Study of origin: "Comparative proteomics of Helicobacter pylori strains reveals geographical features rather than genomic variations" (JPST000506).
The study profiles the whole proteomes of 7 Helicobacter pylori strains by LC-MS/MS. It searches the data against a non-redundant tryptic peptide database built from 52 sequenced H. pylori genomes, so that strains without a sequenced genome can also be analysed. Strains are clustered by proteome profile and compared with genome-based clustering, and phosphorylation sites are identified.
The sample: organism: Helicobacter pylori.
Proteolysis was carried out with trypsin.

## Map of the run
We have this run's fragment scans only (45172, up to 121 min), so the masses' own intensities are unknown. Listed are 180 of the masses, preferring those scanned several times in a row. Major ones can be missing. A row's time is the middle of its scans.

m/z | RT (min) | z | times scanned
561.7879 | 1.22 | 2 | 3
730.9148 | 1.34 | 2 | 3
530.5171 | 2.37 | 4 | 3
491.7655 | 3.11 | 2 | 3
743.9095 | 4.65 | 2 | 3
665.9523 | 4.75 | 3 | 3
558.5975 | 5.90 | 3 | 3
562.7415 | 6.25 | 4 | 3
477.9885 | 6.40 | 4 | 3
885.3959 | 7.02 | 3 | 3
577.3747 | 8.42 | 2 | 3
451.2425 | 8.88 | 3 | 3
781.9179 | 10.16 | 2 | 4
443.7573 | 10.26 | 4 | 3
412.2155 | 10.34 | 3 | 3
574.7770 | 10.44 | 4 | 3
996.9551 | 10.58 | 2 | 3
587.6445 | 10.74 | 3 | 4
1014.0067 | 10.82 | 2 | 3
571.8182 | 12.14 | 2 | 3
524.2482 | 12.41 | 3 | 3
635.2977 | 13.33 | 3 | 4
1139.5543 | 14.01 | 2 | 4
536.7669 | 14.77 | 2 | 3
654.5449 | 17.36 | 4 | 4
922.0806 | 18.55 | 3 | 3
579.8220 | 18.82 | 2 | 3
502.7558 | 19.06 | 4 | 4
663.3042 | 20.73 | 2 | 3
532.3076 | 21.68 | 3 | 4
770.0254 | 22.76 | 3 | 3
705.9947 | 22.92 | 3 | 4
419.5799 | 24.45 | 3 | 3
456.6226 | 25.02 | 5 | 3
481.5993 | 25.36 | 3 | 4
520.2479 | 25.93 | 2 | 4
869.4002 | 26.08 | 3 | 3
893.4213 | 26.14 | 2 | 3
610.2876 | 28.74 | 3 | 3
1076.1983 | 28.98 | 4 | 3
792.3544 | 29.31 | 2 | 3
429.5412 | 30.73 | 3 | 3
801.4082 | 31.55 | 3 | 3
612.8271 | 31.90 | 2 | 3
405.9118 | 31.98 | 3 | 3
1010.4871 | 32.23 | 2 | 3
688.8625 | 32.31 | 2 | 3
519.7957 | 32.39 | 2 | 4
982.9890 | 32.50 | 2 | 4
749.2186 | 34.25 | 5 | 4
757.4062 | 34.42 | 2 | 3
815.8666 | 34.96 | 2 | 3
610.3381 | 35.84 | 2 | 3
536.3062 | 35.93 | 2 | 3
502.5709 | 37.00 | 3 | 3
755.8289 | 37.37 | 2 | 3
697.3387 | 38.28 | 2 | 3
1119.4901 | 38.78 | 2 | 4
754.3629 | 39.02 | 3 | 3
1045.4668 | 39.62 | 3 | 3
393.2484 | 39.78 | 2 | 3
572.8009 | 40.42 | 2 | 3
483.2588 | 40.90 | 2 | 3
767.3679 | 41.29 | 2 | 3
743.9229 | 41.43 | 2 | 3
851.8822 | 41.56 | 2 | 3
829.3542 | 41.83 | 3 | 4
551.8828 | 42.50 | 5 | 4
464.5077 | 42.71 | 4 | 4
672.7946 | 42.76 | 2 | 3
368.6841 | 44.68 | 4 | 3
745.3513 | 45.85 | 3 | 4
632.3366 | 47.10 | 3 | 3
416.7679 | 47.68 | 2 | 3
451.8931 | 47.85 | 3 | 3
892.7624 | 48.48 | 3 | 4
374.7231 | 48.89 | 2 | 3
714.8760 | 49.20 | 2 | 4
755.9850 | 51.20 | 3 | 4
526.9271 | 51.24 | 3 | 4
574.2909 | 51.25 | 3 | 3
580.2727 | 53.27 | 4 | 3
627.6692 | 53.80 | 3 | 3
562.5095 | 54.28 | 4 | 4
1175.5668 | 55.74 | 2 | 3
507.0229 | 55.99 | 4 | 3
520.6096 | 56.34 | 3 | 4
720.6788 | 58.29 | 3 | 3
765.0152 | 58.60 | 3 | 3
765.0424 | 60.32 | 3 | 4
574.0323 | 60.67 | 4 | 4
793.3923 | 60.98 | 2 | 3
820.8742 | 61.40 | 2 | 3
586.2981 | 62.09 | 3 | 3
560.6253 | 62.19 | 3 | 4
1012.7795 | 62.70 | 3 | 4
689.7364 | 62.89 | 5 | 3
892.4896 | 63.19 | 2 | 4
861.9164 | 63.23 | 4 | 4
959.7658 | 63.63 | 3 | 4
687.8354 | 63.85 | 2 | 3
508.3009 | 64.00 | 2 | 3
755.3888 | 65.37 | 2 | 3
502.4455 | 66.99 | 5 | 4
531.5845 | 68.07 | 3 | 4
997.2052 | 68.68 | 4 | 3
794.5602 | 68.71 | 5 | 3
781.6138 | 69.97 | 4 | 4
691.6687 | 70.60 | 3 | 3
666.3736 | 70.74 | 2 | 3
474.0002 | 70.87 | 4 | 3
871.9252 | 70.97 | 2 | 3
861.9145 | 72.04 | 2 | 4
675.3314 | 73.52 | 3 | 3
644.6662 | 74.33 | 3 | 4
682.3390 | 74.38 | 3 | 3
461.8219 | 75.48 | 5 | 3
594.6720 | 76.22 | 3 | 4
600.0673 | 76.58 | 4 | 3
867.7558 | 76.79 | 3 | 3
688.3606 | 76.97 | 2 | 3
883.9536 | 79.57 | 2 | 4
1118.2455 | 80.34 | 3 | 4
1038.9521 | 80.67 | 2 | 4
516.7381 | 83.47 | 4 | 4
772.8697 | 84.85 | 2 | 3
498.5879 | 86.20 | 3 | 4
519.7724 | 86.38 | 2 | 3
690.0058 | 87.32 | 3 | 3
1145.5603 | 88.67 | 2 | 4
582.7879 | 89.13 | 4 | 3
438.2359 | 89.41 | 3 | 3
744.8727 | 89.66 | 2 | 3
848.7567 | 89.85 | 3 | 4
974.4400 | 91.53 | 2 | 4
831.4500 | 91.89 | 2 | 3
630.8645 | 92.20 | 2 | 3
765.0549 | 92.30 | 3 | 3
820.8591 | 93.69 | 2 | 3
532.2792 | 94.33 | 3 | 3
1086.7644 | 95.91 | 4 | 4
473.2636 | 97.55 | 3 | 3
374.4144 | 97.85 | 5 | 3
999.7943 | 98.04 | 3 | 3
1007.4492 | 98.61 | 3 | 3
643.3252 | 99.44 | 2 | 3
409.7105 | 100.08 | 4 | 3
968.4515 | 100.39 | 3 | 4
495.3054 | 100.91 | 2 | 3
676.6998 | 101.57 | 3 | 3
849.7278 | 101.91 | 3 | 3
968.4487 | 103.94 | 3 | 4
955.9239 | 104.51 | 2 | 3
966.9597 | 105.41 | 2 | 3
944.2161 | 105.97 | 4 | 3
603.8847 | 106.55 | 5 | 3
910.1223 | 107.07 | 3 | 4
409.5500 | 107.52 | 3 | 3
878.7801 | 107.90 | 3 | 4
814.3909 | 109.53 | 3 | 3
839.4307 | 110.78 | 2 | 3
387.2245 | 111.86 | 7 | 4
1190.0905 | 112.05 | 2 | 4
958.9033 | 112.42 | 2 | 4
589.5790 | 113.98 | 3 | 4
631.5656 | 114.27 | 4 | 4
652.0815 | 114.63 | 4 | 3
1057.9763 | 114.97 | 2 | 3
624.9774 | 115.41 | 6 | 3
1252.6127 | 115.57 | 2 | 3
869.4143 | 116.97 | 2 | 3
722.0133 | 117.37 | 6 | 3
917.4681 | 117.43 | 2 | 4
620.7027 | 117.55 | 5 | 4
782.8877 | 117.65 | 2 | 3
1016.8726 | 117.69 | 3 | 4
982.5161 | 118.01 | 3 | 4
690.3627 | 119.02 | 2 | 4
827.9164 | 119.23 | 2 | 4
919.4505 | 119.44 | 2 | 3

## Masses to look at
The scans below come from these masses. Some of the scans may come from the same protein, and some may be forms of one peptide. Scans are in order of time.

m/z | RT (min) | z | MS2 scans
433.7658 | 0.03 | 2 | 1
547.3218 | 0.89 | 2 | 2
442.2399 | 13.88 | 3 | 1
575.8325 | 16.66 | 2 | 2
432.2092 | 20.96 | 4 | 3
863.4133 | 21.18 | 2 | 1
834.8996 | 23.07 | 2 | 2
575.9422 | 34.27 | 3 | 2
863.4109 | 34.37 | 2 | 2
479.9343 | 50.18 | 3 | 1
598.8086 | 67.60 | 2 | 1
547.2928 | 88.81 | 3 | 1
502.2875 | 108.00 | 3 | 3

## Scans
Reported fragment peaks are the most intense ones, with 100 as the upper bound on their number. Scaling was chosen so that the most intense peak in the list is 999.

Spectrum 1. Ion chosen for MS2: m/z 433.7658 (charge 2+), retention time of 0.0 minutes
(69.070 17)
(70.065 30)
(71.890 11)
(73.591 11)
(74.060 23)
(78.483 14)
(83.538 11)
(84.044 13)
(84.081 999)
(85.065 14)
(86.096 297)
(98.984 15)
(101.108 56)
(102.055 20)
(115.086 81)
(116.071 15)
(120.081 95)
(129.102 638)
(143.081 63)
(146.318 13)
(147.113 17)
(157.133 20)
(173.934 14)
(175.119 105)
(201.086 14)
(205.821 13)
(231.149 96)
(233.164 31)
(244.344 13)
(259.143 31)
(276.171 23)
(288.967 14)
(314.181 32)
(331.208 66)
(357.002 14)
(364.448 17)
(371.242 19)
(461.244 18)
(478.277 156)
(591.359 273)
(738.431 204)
ID: KFIFGVR
Assignment confidence: confident, 99%
Labelled peaks: Imm-K-NH3 at 84.081, Imm-L/I at 86.096, y5 at 591.359, y6 at 738.431, y4 at 478.277, y1 at 175.119, Imm-F at 120.081, y3 at 331.208, a1 at 101.108, y3-NH3 at 314.181, b2-NH3 at 259.143, b2 at 276.171, b3-H2O at 371.242

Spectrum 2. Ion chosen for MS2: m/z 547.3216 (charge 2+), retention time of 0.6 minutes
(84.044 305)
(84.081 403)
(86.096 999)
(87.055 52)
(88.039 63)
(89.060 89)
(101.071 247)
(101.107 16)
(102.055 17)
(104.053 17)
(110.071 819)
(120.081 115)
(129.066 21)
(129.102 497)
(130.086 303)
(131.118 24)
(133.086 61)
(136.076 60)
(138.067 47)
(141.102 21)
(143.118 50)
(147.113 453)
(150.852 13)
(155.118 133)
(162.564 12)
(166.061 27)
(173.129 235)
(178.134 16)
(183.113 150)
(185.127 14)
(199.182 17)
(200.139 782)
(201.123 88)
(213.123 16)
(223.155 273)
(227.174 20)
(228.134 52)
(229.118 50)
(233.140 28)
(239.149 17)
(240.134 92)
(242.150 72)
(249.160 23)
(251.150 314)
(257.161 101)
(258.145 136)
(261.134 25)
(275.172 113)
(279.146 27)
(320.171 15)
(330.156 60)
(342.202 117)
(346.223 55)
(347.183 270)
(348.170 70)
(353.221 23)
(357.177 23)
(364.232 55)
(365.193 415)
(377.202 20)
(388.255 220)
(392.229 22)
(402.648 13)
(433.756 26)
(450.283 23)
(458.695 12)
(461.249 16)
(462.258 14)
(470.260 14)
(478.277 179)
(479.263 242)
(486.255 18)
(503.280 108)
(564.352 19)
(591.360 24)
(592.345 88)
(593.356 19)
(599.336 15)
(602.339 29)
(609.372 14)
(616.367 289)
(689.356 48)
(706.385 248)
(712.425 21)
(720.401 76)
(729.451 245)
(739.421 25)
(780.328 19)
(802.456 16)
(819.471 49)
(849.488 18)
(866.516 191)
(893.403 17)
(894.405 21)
ID: NIHIIDLQK
Assignment confidence: confident, 99%
Labelled peaks: Imm-L/I at 86.096, Imm-H at 110.071, a2 at 200.139, y1-H2O at 129.102, y1 at 147.113, b3 at 365.193, Imm-K-NH3 at 84.081, int(IH) at 251.150, Imm-Q-NH3 at 84.044, y1-NH3 at 130.086, y5 at 616.367, int(IH-CO) at 223.155, b3-H2O at 347.183, b6 at 706.385, Imm-Q at 101.071, y6 at 729.451, int(HIID) at 479.263, y3 at 388.255, y7 at 866.516, b4 at 478.277, y2-NH3 at 258.145, int(IID) at 342.202, y2 at 275.172, y4 at 503.280, y2-H2O at 257.161, int(ID-CO) at 201.123, int(LQ) at 242.150, b3-NH3 at 348.170, Imm-D at 88.039, int(IHI) at 364.232, a1 at 87.055, b2 at 228.134, int(ID) at 229.118, b7 at 819.471, b6-NH3 at 689.356, y7++ at 433.756, b5 at 591.360, int(DLQ) at 357.177, a4 at 450.283, y6-NH3 at 712.425, int(II) at 227.174, y7-NH3 at 849.488, y4-NH3 at 486.255, int(II-CO) at 199.182, b4-NH3 at 461.249, Imm-K at 101.107, y5-NH3 at 599.336, int(IDLQ) at 470.260

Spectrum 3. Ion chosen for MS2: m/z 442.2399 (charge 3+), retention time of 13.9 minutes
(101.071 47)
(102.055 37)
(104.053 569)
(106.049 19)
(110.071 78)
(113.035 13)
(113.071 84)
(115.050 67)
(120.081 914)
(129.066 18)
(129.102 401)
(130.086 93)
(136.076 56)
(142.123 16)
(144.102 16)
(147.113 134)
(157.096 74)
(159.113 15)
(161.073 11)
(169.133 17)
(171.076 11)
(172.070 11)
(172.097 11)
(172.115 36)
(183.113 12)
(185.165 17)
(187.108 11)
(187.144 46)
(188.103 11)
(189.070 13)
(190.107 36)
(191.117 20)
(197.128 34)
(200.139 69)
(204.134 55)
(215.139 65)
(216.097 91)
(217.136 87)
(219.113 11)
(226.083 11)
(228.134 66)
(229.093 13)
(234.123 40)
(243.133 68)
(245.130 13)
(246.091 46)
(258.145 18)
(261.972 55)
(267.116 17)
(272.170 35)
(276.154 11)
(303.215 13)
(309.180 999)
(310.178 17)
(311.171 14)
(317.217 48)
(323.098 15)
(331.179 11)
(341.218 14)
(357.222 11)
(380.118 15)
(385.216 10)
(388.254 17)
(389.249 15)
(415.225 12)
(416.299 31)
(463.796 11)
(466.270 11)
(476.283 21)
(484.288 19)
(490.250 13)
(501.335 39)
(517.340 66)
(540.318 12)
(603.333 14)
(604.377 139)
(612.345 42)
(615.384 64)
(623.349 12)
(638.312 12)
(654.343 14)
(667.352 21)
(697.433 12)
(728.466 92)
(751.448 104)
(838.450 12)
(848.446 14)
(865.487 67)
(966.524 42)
ID: GGMLTNFSTIRK
Assignment confidence: confident, 99%
Labelled peaks: Imm-F at 120.081, Imm-M at 104.053, y1-H2O at 129.102, y5 at 604.377, y1 at 147.113, y6 at 751.448, y1-NH3 at 130.086, int(TN) at 216.097, int(ML-CO) at 217.136, y3-NH3++ at 200.139, b2 at 115.050, y7 at 865.487, y4 at 517.340, int(LT) at 215.139, b3 at 246.091, int(LT-CO) at 187.144, y8 at 966.524, int(LT-H2O) at 197.128, y3 at 416.299, int(ML) at 245.130, y2 at 303.215, int(GM) at 189.070, y9++ at 540.318, int(TN-CO) at 188.103, int(GM-CO) at 161.073

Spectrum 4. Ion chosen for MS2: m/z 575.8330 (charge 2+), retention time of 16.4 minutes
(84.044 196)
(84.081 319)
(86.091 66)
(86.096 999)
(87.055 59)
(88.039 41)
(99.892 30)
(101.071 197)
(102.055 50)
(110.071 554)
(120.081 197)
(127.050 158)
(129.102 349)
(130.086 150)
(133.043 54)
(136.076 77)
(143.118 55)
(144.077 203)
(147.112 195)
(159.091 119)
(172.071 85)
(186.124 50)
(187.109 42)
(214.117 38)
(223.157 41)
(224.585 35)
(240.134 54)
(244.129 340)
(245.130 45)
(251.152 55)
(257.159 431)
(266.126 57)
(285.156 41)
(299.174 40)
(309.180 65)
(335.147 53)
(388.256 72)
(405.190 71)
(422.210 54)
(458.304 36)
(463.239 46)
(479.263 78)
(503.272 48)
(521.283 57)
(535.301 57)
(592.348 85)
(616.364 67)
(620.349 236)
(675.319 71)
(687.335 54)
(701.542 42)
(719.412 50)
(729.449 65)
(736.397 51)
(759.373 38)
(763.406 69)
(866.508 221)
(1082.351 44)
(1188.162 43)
Relative to scan 2, this peptide measures about 57.02 Da heavier. The peaks in common include that scan's y1, y3, y5, y6 and y7. Moved by the same mass: that scan's b2 to 285.156, b3 to 422.210, b4 to 535.301, b6 to 763.406.
ID: (cam)-NIHIIDLQK
Assignment confidence: probable, 85%
Labelled peaks: Imm-L/I at 86.096, Imm-H at 110.071, a2 at 257.159, y1-H2O at 129.102, Imm-K-NH3 at 84.081, y7 at 866.508, a1 at 144.077, Imm-Q at 101.071, Imm-Q-NH3 at 84.044, y1 at 147.112, y1-NH3 at 130.086, b1 at 172.071, int(HIID) at 479.263, y3 at 388.256, b3-NH3 at 405.190, b6 at 763.406, y5 at 616.364, y6 at 729.449, Imm-N at 87.055, b4 at 535.301, int(IH) at 251.152, b3 at 422.210, int(IH-CO) at 223.157, b2 at 285.156, Imm-D at 88.039

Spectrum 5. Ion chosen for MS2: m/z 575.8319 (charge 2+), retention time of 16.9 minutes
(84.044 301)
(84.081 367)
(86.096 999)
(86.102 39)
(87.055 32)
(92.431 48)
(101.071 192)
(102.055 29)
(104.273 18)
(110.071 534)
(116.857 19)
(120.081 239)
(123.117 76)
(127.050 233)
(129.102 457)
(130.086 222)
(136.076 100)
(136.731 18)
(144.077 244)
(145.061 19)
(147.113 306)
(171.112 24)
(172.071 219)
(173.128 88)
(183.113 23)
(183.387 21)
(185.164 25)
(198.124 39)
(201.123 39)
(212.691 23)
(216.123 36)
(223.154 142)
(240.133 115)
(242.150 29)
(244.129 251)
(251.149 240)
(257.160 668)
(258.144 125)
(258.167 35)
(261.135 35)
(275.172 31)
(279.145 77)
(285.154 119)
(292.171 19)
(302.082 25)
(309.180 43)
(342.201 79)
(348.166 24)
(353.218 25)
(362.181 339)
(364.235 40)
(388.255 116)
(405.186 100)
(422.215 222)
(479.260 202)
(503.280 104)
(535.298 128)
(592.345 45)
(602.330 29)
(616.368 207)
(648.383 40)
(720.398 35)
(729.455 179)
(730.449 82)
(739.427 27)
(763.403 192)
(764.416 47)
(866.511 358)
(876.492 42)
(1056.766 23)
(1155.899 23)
Same precursor as scan 4. Recurring here: scan 4's b3, b4, b6, y1, y3, y5, y6 and y7.
ID: (cam)-NIHIIDLQK
Assignment confidence: probable, 90%
Labelled peaks: Imm-L/I at 86.096, a2 at 257.160, Imm-H at 110.071, y1-H2O at 129.102, Imm-K-NH3 at 84.081, y7 at 866.511, y1 at 147.113, Imm-Q-NH3 at 84.044, a1 at 144.077, int(IH) at 251.149, b3 at 422.215, y1-NH3 at 130.086, b1 at 172.071, y5 at 616.368, int(HIID) at 479.260, Imm-Q at 101.071, b6 at 763.403, y6 at 729.455, int(IH-CO) at 223.154, b4 at 535.298, y2-NH3 at 258.144, b2 at 285.154, y3 at 388.255, y4 at 503.280, b3-NH3 at 405.186, int(IID) at 342.201, b7 at 876.492, b5 at 648.383, int(IHI) at 364.235, Imm-N at 87.055, y2 at 275.172, int(LQ) at 242.150

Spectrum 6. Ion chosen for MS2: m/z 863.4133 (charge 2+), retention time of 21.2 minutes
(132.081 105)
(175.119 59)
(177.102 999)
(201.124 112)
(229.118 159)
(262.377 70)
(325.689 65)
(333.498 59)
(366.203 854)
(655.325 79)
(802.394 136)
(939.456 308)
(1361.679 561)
ID: DLLEC(cam)GVHFGH(cam)QTR
Assignment confidence: unlikely, 35%
Labelled peaks: y7 at 939.456, b2 at 229.118, y6 at 802.394, a2 at 201.124, y5 at 655.325, y1 at 175.119

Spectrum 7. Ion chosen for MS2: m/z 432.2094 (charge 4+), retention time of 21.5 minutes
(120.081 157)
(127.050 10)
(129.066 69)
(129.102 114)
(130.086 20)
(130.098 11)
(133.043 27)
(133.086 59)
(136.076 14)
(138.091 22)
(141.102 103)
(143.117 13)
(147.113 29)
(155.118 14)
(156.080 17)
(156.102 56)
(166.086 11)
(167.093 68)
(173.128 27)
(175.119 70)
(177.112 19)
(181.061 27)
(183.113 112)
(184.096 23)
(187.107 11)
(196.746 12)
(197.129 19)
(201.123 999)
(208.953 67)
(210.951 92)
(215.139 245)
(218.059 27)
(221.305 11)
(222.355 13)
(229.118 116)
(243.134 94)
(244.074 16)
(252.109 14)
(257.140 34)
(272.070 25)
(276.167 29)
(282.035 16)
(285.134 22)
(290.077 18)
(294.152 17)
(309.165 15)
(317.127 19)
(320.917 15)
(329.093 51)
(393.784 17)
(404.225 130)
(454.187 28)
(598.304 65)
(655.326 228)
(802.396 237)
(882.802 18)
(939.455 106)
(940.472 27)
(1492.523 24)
ID: DLLEC(cam)GVHFGH(cam)QTR
Assignment confidence: probable, 90%
Labelled peaks: a2 at 201.123, int(LE-CO) at 215.139, y6 at 802.396, y5 at 655.326, Imm-F at 120.081, y3 at 404.225, b2 at 229.118, y7 at 939.455, int(LE) at 243.134, y1 at 175.119, y4 at 598.304, int(HF-CO) at 257.140, y2 at 276.167, int(C(cam)GVH) at 454.187, int(C(cam)G) at 218.059, Imm-C(cam) at 133.043, int(HF) at 285.134, int(C(cam)GV) at 317.127, int(GH(cam)) at 252.109

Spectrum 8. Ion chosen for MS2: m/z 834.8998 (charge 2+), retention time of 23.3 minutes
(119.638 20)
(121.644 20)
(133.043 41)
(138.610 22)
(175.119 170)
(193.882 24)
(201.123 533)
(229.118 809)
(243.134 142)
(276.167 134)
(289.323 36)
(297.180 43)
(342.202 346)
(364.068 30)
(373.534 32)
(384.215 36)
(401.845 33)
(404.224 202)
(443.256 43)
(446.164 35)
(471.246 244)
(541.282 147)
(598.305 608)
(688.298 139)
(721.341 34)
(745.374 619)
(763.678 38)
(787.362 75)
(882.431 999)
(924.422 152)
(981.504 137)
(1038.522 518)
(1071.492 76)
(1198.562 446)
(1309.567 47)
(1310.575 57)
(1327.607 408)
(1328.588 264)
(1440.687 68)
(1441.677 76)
Against scan 7, this peptide measures about 57.02 Da lighter. Recurring here: that scan's b2, y1, y2 and y3. Shifted by that mass: scan 7's y4 to 541.282, y5 to 598.305, y6 to 745.374, y7 to 882.431.
ID: DLLEC(cam)GVHFGHQTR
Assignment confidence: confident, 99%
Labelled peaks: y7 at 882.431, b2 at 229.118, y6 at 745.374, y5 at 598.305, a2 at 201.123, y9 at 1038.522, y10 at 1198.562, y11 at 1327.607, b3 at 342.202, b4 at 471.246, y3 at 404.224, y1 at 175.119, b8 at 924.422, y4 at 541.282, int(LE) at 243.134, b6 at 688.298, y8 at 981.504, y2 at 276.167, b9 at 1071.492, b7 at 787.362, y12 at 1440.687, y11-NH3 at 1310.575, Imm-C(cam) at 133.043

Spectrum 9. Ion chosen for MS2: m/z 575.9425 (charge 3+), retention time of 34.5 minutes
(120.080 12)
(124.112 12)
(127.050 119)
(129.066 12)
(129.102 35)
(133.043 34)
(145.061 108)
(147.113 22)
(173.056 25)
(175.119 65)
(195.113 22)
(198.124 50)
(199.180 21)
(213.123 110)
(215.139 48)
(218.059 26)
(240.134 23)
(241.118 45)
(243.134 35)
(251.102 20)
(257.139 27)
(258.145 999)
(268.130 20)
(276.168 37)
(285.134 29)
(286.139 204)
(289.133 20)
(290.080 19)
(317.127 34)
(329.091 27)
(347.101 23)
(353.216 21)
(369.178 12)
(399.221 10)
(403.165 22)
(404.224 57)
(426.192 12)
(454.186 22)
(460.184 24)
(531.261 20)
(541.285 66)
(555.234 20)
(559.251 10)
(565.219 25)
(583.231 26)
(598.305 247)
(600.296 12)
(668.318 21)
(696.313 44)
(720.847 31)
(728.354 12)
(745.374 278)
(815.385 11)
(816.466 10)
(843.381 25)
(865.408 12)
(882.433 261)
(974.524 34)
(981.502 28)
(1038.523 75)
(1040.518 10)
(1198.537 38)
Same neutral mass as scan 7, at another charge, but 13 min later. A modification may sit on another residue here, which would move the fragments between the two sites. Shared peaks include that scan's y1, y2 and y3.
ID: (cam)-DLLEC(cam)GVHFGHQTR
Assignment confidence: likely, 80%
Next best: D(cam)LLEC(cam)GVHFGHQTR (unlikely, 10%)
Same sequence; the site is what is uncertain.
Labelled peaks, assuming the first: a2 at 258.145, y6 at 745.374, y7 at 882.433, y5 at 598.305, b2 at 286.139, a1 at 145.061, y9 at 1038.523, y4 at 541.285, y1 at 175.119, y3 at 404.224, int(LE-CO) at 215.139, y2 at 276.168, int(LE) at 243.134, int(C(cam)GV) at 317.127, Imm-C(cam) at 133.043, y12++ at 720.847, int(HF) at 285.134, y8 at 981.502, int(EC(cam)G-H2O) at 329.091, int(HF-CO) at 257.139, int(C(cam)G) at 218.059, b1 at 173.056, int(LEC(cam)G) at 460.184, int(EC(cam)G) at 347.101, int(C(cam)GVH) at 454.186, int(LEC(cam)) at 403.165, b2-H2O at 268.130, int(EC(cam)) at 290.080, y6-NH3 at 728.354, y7-NH3 at 865.408, Imm-F at 120.080, b3 at 399.221

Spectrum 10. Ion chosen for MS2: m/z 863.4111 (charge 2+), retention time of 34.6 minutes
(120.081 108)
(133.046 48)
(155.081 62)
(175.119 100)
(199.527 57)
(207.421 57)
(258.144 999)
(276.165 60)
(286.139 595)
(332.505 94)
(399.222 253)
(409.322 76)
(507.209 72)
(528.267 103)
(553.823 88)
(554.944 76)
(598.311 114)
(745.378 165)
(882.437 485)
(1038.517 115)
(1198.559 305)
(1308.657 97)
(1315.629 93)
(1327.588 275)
Against scan 8, this peptide measures about 57.02 Da heavier. The peaks in common include that scan's y1, y2, y5, y6, y7, y9, y10 and y11. Moved by the same mass: that scan's b2 to 286.139, b3 to 399.222, b4 to 528.267.
ID: (cam)-DLLEC(cam)GVHFGHQTR
Assignment confidence: likely, 65%
Next best: D(cam)LLEC(cam)GVHFGHQTR (unlikely, 5%)
Same sequence; the site is what is uncertain.
Labelled peaks, assuming the first: a2 at 258.144, b2 at 286.139, y7 at 882.437, y10 at 1198.559, y11 at 1327.588, b3 at 399.222, y6 at 745.378, y9 at 1038.517, y5 at 598.311, Imm-F at 120.081, b4 at 528.267, y1 at 175.119, y2 at 276.165

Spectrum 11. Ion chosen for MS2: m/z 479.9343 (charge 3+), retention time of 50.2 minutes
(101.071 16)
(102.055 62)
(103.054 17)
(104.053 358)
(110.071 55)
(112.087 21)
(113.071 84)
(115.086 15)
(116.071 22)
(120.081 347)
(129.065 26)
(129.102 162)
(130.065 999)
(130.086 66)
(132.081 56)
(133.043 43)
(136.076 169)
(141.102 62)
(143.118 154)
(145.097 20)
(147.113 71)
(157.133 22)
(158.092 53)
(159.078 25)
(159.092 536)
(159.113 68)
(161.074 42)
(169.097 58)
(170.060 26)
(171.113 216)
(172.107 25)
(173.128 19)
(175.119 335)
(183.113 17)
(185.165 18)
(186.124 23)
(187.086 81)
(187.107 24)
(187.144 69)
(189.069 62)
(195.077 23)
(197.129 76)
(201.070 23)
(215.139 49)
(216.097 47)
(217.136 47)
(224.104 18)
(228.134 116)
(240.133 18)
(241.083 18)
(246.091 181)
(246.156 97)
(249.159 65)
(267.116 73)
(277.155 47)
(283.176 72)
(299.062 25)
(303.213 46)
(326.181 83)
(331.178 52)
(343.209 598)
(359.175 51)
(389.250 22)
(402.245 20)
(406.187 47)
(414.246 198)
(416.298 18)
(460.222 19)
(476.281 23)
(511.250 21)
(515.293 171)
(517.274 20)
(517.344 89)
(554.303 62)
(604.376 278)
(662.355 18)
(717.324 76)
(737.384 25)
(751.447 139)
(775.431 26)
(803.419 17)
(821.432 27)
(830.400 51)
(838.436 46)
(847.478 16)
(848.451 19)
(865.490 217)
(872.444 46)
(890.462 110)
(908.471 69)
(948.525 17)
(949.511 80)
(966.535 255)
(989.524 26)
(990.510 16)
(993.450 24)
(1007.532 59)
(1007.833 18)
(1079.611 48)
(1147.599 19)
Against scan 3, this peptide measures about 113.08 Da heavier. Recurring here: scan 3's y1, y2, y3, y4, y5, y6, y7 and y8. Moved by the same mass: scan 3's b2 to 228.134 (b3 here), b3 to 359.175 (b4 here).
ID: LGGMLTNFSTIRK
Assignment confidence: confident, 99%
Labelled peaks: Imm-M at 104.053, Imm-F at 120.081, y5 at 604.376, y8 at 966.535, y7 at 865.490, b2 at 171.113, int(GGM) at 246.091, y1-H2O at 129.102, a2 at 143.118, y6 at 751.447, b3 at 228.134, y4 at 517.344, y8-NH3 at 949.511, y1 at 147.113, y1-NH3 at 130.086, a4 at 331.178, b4 at 359.175, y9 at 1079.611, y2 at 303.213, Imm-R-NH3 at 112.087, int(MLTN) at 460.222, y3 at 416.298, y8-H2O at 948.525, y7-H2O at 847.478

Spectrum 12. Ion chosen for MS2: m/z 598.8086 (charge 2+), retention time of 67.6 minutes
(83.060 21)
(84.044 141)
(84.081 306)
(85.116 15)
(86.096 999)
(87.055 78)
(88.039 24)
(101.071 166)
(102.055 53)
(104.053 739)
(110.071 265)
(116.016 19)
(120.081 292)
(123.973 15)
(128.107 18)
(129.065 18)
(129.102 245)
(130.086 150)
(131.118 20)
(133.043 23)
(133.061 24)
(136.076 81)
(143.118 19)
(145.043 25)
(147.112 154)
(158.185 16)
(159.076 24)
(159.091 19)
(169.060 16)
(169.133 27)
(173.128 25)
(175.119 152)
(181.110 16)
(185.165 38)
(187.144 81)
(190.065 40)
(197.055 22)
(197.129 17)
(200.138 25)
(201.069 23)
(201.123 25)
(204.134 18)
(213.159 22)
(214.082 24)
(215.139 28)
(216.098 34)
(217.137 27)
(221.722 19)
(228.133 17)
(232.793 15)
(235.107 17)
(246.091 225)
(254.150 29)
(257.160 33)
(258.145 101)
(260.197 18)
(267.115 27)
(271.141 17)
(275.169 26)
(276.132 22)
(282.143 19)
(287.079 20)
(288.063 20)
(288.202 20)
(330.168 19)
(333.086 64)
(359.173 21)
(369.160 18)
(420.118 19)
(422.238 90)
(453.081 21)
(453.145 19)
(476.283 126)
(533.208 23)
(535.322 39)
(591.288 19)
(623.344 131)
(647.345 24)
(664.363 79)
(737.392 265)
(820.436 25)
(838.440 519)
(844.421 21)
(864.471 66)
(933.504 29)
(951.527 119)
Against scan 3, this peptide measures about 128.10 Da lighter. Shared peaks include that scan's b3. Moved by the same mass: that scan's y2 to 175.119 (y1 here), y3 to 288.202 (y2 here), y5 to 476.283 (y4 here), y6 to 623.344 (y5 here), y7 to 737.392 (y6 here).
ID: GGMLTNFSTIR
Assignment confidence: confident, 99%
Labelled peaks: Imm-L/I at 86.096, Imm-M at 104.053, y7 at 838.440, Imm-F at 120.081, y6 at 737.392, b3 at 246.091, y1 at 175.119, y5 at 623.344, y4 at 476.283, y8 at 951.527, int(LT-CO) at 187.144, a2 at 87.055, int(TN) at 216.098, y8-H2O at 933.504, int(LT) at 215.139, y7-H2O at 820.436, b4 at 359.173, y2 at 288.202, int(FS) at 235.107, int(LT-H2O) at 197.129

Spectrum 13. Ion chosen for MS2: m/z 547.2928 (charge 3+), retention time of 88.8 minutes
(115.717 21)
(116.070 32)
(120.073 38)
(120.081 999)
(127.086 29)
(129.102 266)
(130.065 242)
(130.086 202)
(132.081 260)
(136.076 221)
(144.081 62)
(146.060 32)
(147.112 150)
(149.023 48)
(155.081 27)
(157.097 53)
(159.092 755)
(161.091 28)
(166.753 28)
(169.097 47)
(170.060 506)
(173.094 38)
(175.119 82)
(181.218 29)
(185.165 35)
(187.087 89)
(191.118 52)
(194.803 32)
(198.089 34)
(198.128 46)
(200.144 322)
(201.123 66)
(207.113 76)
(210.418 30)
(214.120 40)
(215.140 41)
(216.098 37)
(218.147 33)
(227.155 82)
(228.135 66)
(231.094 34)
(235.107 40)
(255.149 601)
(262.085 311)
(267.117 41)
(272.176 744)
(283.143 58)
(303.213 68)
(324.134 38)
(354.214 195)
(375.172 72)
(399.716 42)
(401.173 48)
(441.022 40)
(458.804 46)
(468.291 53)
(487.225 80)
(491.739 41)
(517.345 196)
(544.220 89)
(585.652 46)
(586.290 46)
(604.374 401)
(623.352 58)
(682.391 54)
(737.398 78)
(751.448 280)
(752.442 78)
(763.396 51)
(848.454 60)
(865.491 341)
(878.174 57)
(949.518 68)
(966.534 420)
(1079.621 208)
Compared with scan 11, this peptide measures about 202.08 Da heavier. The peaks in common include scan 11's y1, y2, y4, y5, y6, y7, y8 and y9.
ID: WLGGM(ox)LTNFSTIRK
Assignment confidence: confident, 99%
Labelled peaks: Imm-F at 120.081, Imm-W at 159.092, a2 at 272.176, y8 at 966.534, y5 at 604.374, y7 at 865.491, int(GGM(ox)) at 262.085, y6 at 751.448, y1-H2O at 129.102, y9 at 1079.621, y1-NH3 at 130.086, y4 at 517.345, y1 at 147.112, int(FS-CO) at 207.113, int(LGGM(ox)) at 375.172, y2 at 303.213, y8-NH3 at 949.518, int(LGG) at 228.135, y7-NH3 at 848.454, int(LT) at 215.140, int(FS) at 235.107, int(TN) at 216.098, int(TN-H2O) at 198.089

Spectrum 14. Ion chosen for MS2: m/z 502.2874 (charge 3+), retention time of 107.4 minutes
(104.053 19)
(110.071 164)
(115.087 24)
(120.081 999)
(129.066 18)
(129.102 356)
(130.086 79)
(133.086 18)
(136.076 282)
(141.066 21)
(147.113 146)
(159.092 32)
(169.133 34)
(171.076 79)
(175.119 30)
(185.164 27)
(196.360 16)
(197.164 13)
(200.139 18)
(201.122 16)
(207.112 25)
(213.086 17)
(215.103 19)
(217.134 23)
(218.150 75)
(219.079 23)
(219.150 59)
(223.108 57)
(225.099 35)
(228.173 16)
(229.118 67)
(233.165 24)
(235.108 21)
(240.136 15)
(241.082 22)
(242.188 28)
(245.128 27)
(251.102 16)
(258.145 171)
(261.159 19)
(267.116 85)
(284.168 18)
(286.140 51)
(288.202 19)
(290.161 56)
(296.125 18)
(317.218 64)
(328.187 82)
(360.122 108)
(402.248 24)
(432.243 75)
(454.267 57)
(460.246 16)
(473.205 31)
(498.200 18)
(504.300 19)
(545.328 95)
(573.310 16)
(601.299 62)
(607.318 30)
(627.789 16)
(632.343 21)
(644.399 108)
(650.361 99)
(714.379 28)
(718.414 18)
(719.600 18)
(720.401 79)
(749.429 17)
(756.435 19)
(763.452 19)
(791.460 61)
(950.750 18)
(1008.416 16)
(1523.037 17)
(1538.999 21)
ID: KIPDM(ox)IFVIDVAK
Assignment confidence: confident, 99%
Labelled peaks: Imm-F at 120.081, y1-H2O at 129.102, y1 at 147.113, int(PDM(ox)) at 360.122, y6 at 644.399, y5 at 545.328, int(VID) at 328.187, y1-NH3 at 130.086, y4 at 432.243, y2 at 218.150, int(ID) at 229.118, y3 at 317.218, b5 at 601.299, y7 at 791.460, b4 at 454.267, int(DVA) at 286.140, int(IPDM(ox)) at 473.205, b2 at 242.188, b6 at 714.379, int(IF-CO) at 233.165, y11++ at 632.343, int(DV) at 215.103, Imm-M at 104.053, int(IF) at 261.159, y2-H2O at 200.139, int(PD) at 213.086, a5 at 573.310, y2-NH3 at 201.122

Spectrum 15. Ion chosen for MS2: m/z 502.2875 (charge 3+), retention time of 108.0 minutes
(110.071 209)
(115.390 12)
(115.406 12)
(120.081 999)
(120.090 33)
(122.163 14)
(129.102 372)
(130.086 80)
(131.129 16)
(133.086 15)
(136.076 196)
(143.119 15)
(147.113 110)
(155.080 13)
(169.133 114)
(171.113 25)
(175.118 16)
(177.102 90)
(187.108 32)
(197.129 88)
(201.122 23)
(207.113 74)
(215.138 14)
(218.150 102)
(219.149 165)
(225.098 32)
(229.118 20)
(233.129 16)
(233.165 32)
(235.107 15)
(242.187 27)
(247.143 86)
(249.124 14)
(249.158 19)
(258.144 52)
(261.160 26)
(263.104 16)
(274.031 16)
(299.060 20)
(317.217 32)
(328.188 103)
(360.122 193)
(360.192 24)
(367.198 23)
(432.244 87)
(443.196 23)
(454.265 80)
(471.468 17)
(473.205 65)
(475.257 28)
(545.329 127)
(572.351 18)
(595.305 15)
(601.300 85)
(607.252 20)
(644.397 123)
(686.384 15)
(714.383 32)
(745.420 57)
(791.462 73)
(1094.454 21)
The same precursor as scan 14. Shared peaks include scan 14's b6, y1, y2, y3, y4, y5, y6 and y7.
ID: KIPDM(ox)IFVIDVAK
Assignment confidence: confident, 99%
Labelled peaks: Imm-F at 120.081, y1-H2O at 129.102, int(PDM(ox)) at 360.122, int(FV-CO) at 219.149, y5 at 545.329, y6 at 644.397, y1 at 147.113, int(VID) at 328.188, y2 at 218.150, y4 at 432.244, int(FV) at 247.143, b5 at 601.300, b4 at 454.265, y1-NH3 at 130.086, y7 at 791.462, int(IPDM(ox)) at 473.205, y3 at 317.217, int(IF-CO) at 233.165, b6 at 714.383, int(FVID) at 475.257, b2 at 242.187, int(IF) at 261.160, int(VA) at 171.113, y2-NH3 at 201.122, int(ID) at 229.118, int(VA-CO) at 143.119

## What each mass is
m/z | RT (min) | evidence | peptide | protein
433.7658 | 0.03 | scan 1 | KFIFGVR | rpsB
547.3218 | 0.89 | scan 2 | NIHIIDLQK | rpsB
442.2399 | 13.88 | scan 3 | GGMLTNFSTIRK | rpsB
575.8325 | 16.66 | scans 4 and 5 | (cam)-NIHIIDLQK | rpsB
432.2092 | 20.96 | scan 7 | DLLEC(cam)GVHFGH(cam)QTR | rpsB
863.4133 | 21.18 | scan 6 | DLLEC(cam)GVHFGH(cam)QTR (only a guess) | rpsB, if the peptide is right
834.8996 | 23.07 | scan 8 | DLLEC(cam)GVHFGHQTR | rpsB
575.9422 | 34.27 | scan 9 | (cam)-DLLEC(cam)GVHFGHQTR (site uncertain) | rpsB
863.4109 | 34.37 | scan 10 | (cam)-DLLEC(cam)GVHFGHQTR (uncertain) | rpsB, if the peptide is right
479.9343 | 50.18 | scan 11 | LGGMLTNFSTIRK | rpsB
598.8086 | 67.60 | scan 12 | GGMLTNFSTIR | rpsB
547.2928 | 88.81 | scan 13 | WLGGM(ox)LTNFSTIRK | rpsB
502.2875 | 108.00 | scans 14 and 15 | KIPDM(ox)IFVIDVAK | rpsB

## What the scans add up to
- Scans 1, 2, 3, 4, 5, 7, 8, 9, 11, 12, 13, 14 and 15: 8 peptides of Small ribosomal subunit protein uS2 (rpsB, P56009). These scans cover residues 6-19, 27-33, 35-43, 94-107 and 154-166 of its 264 residues. Scans 6 and 10 may belong here too.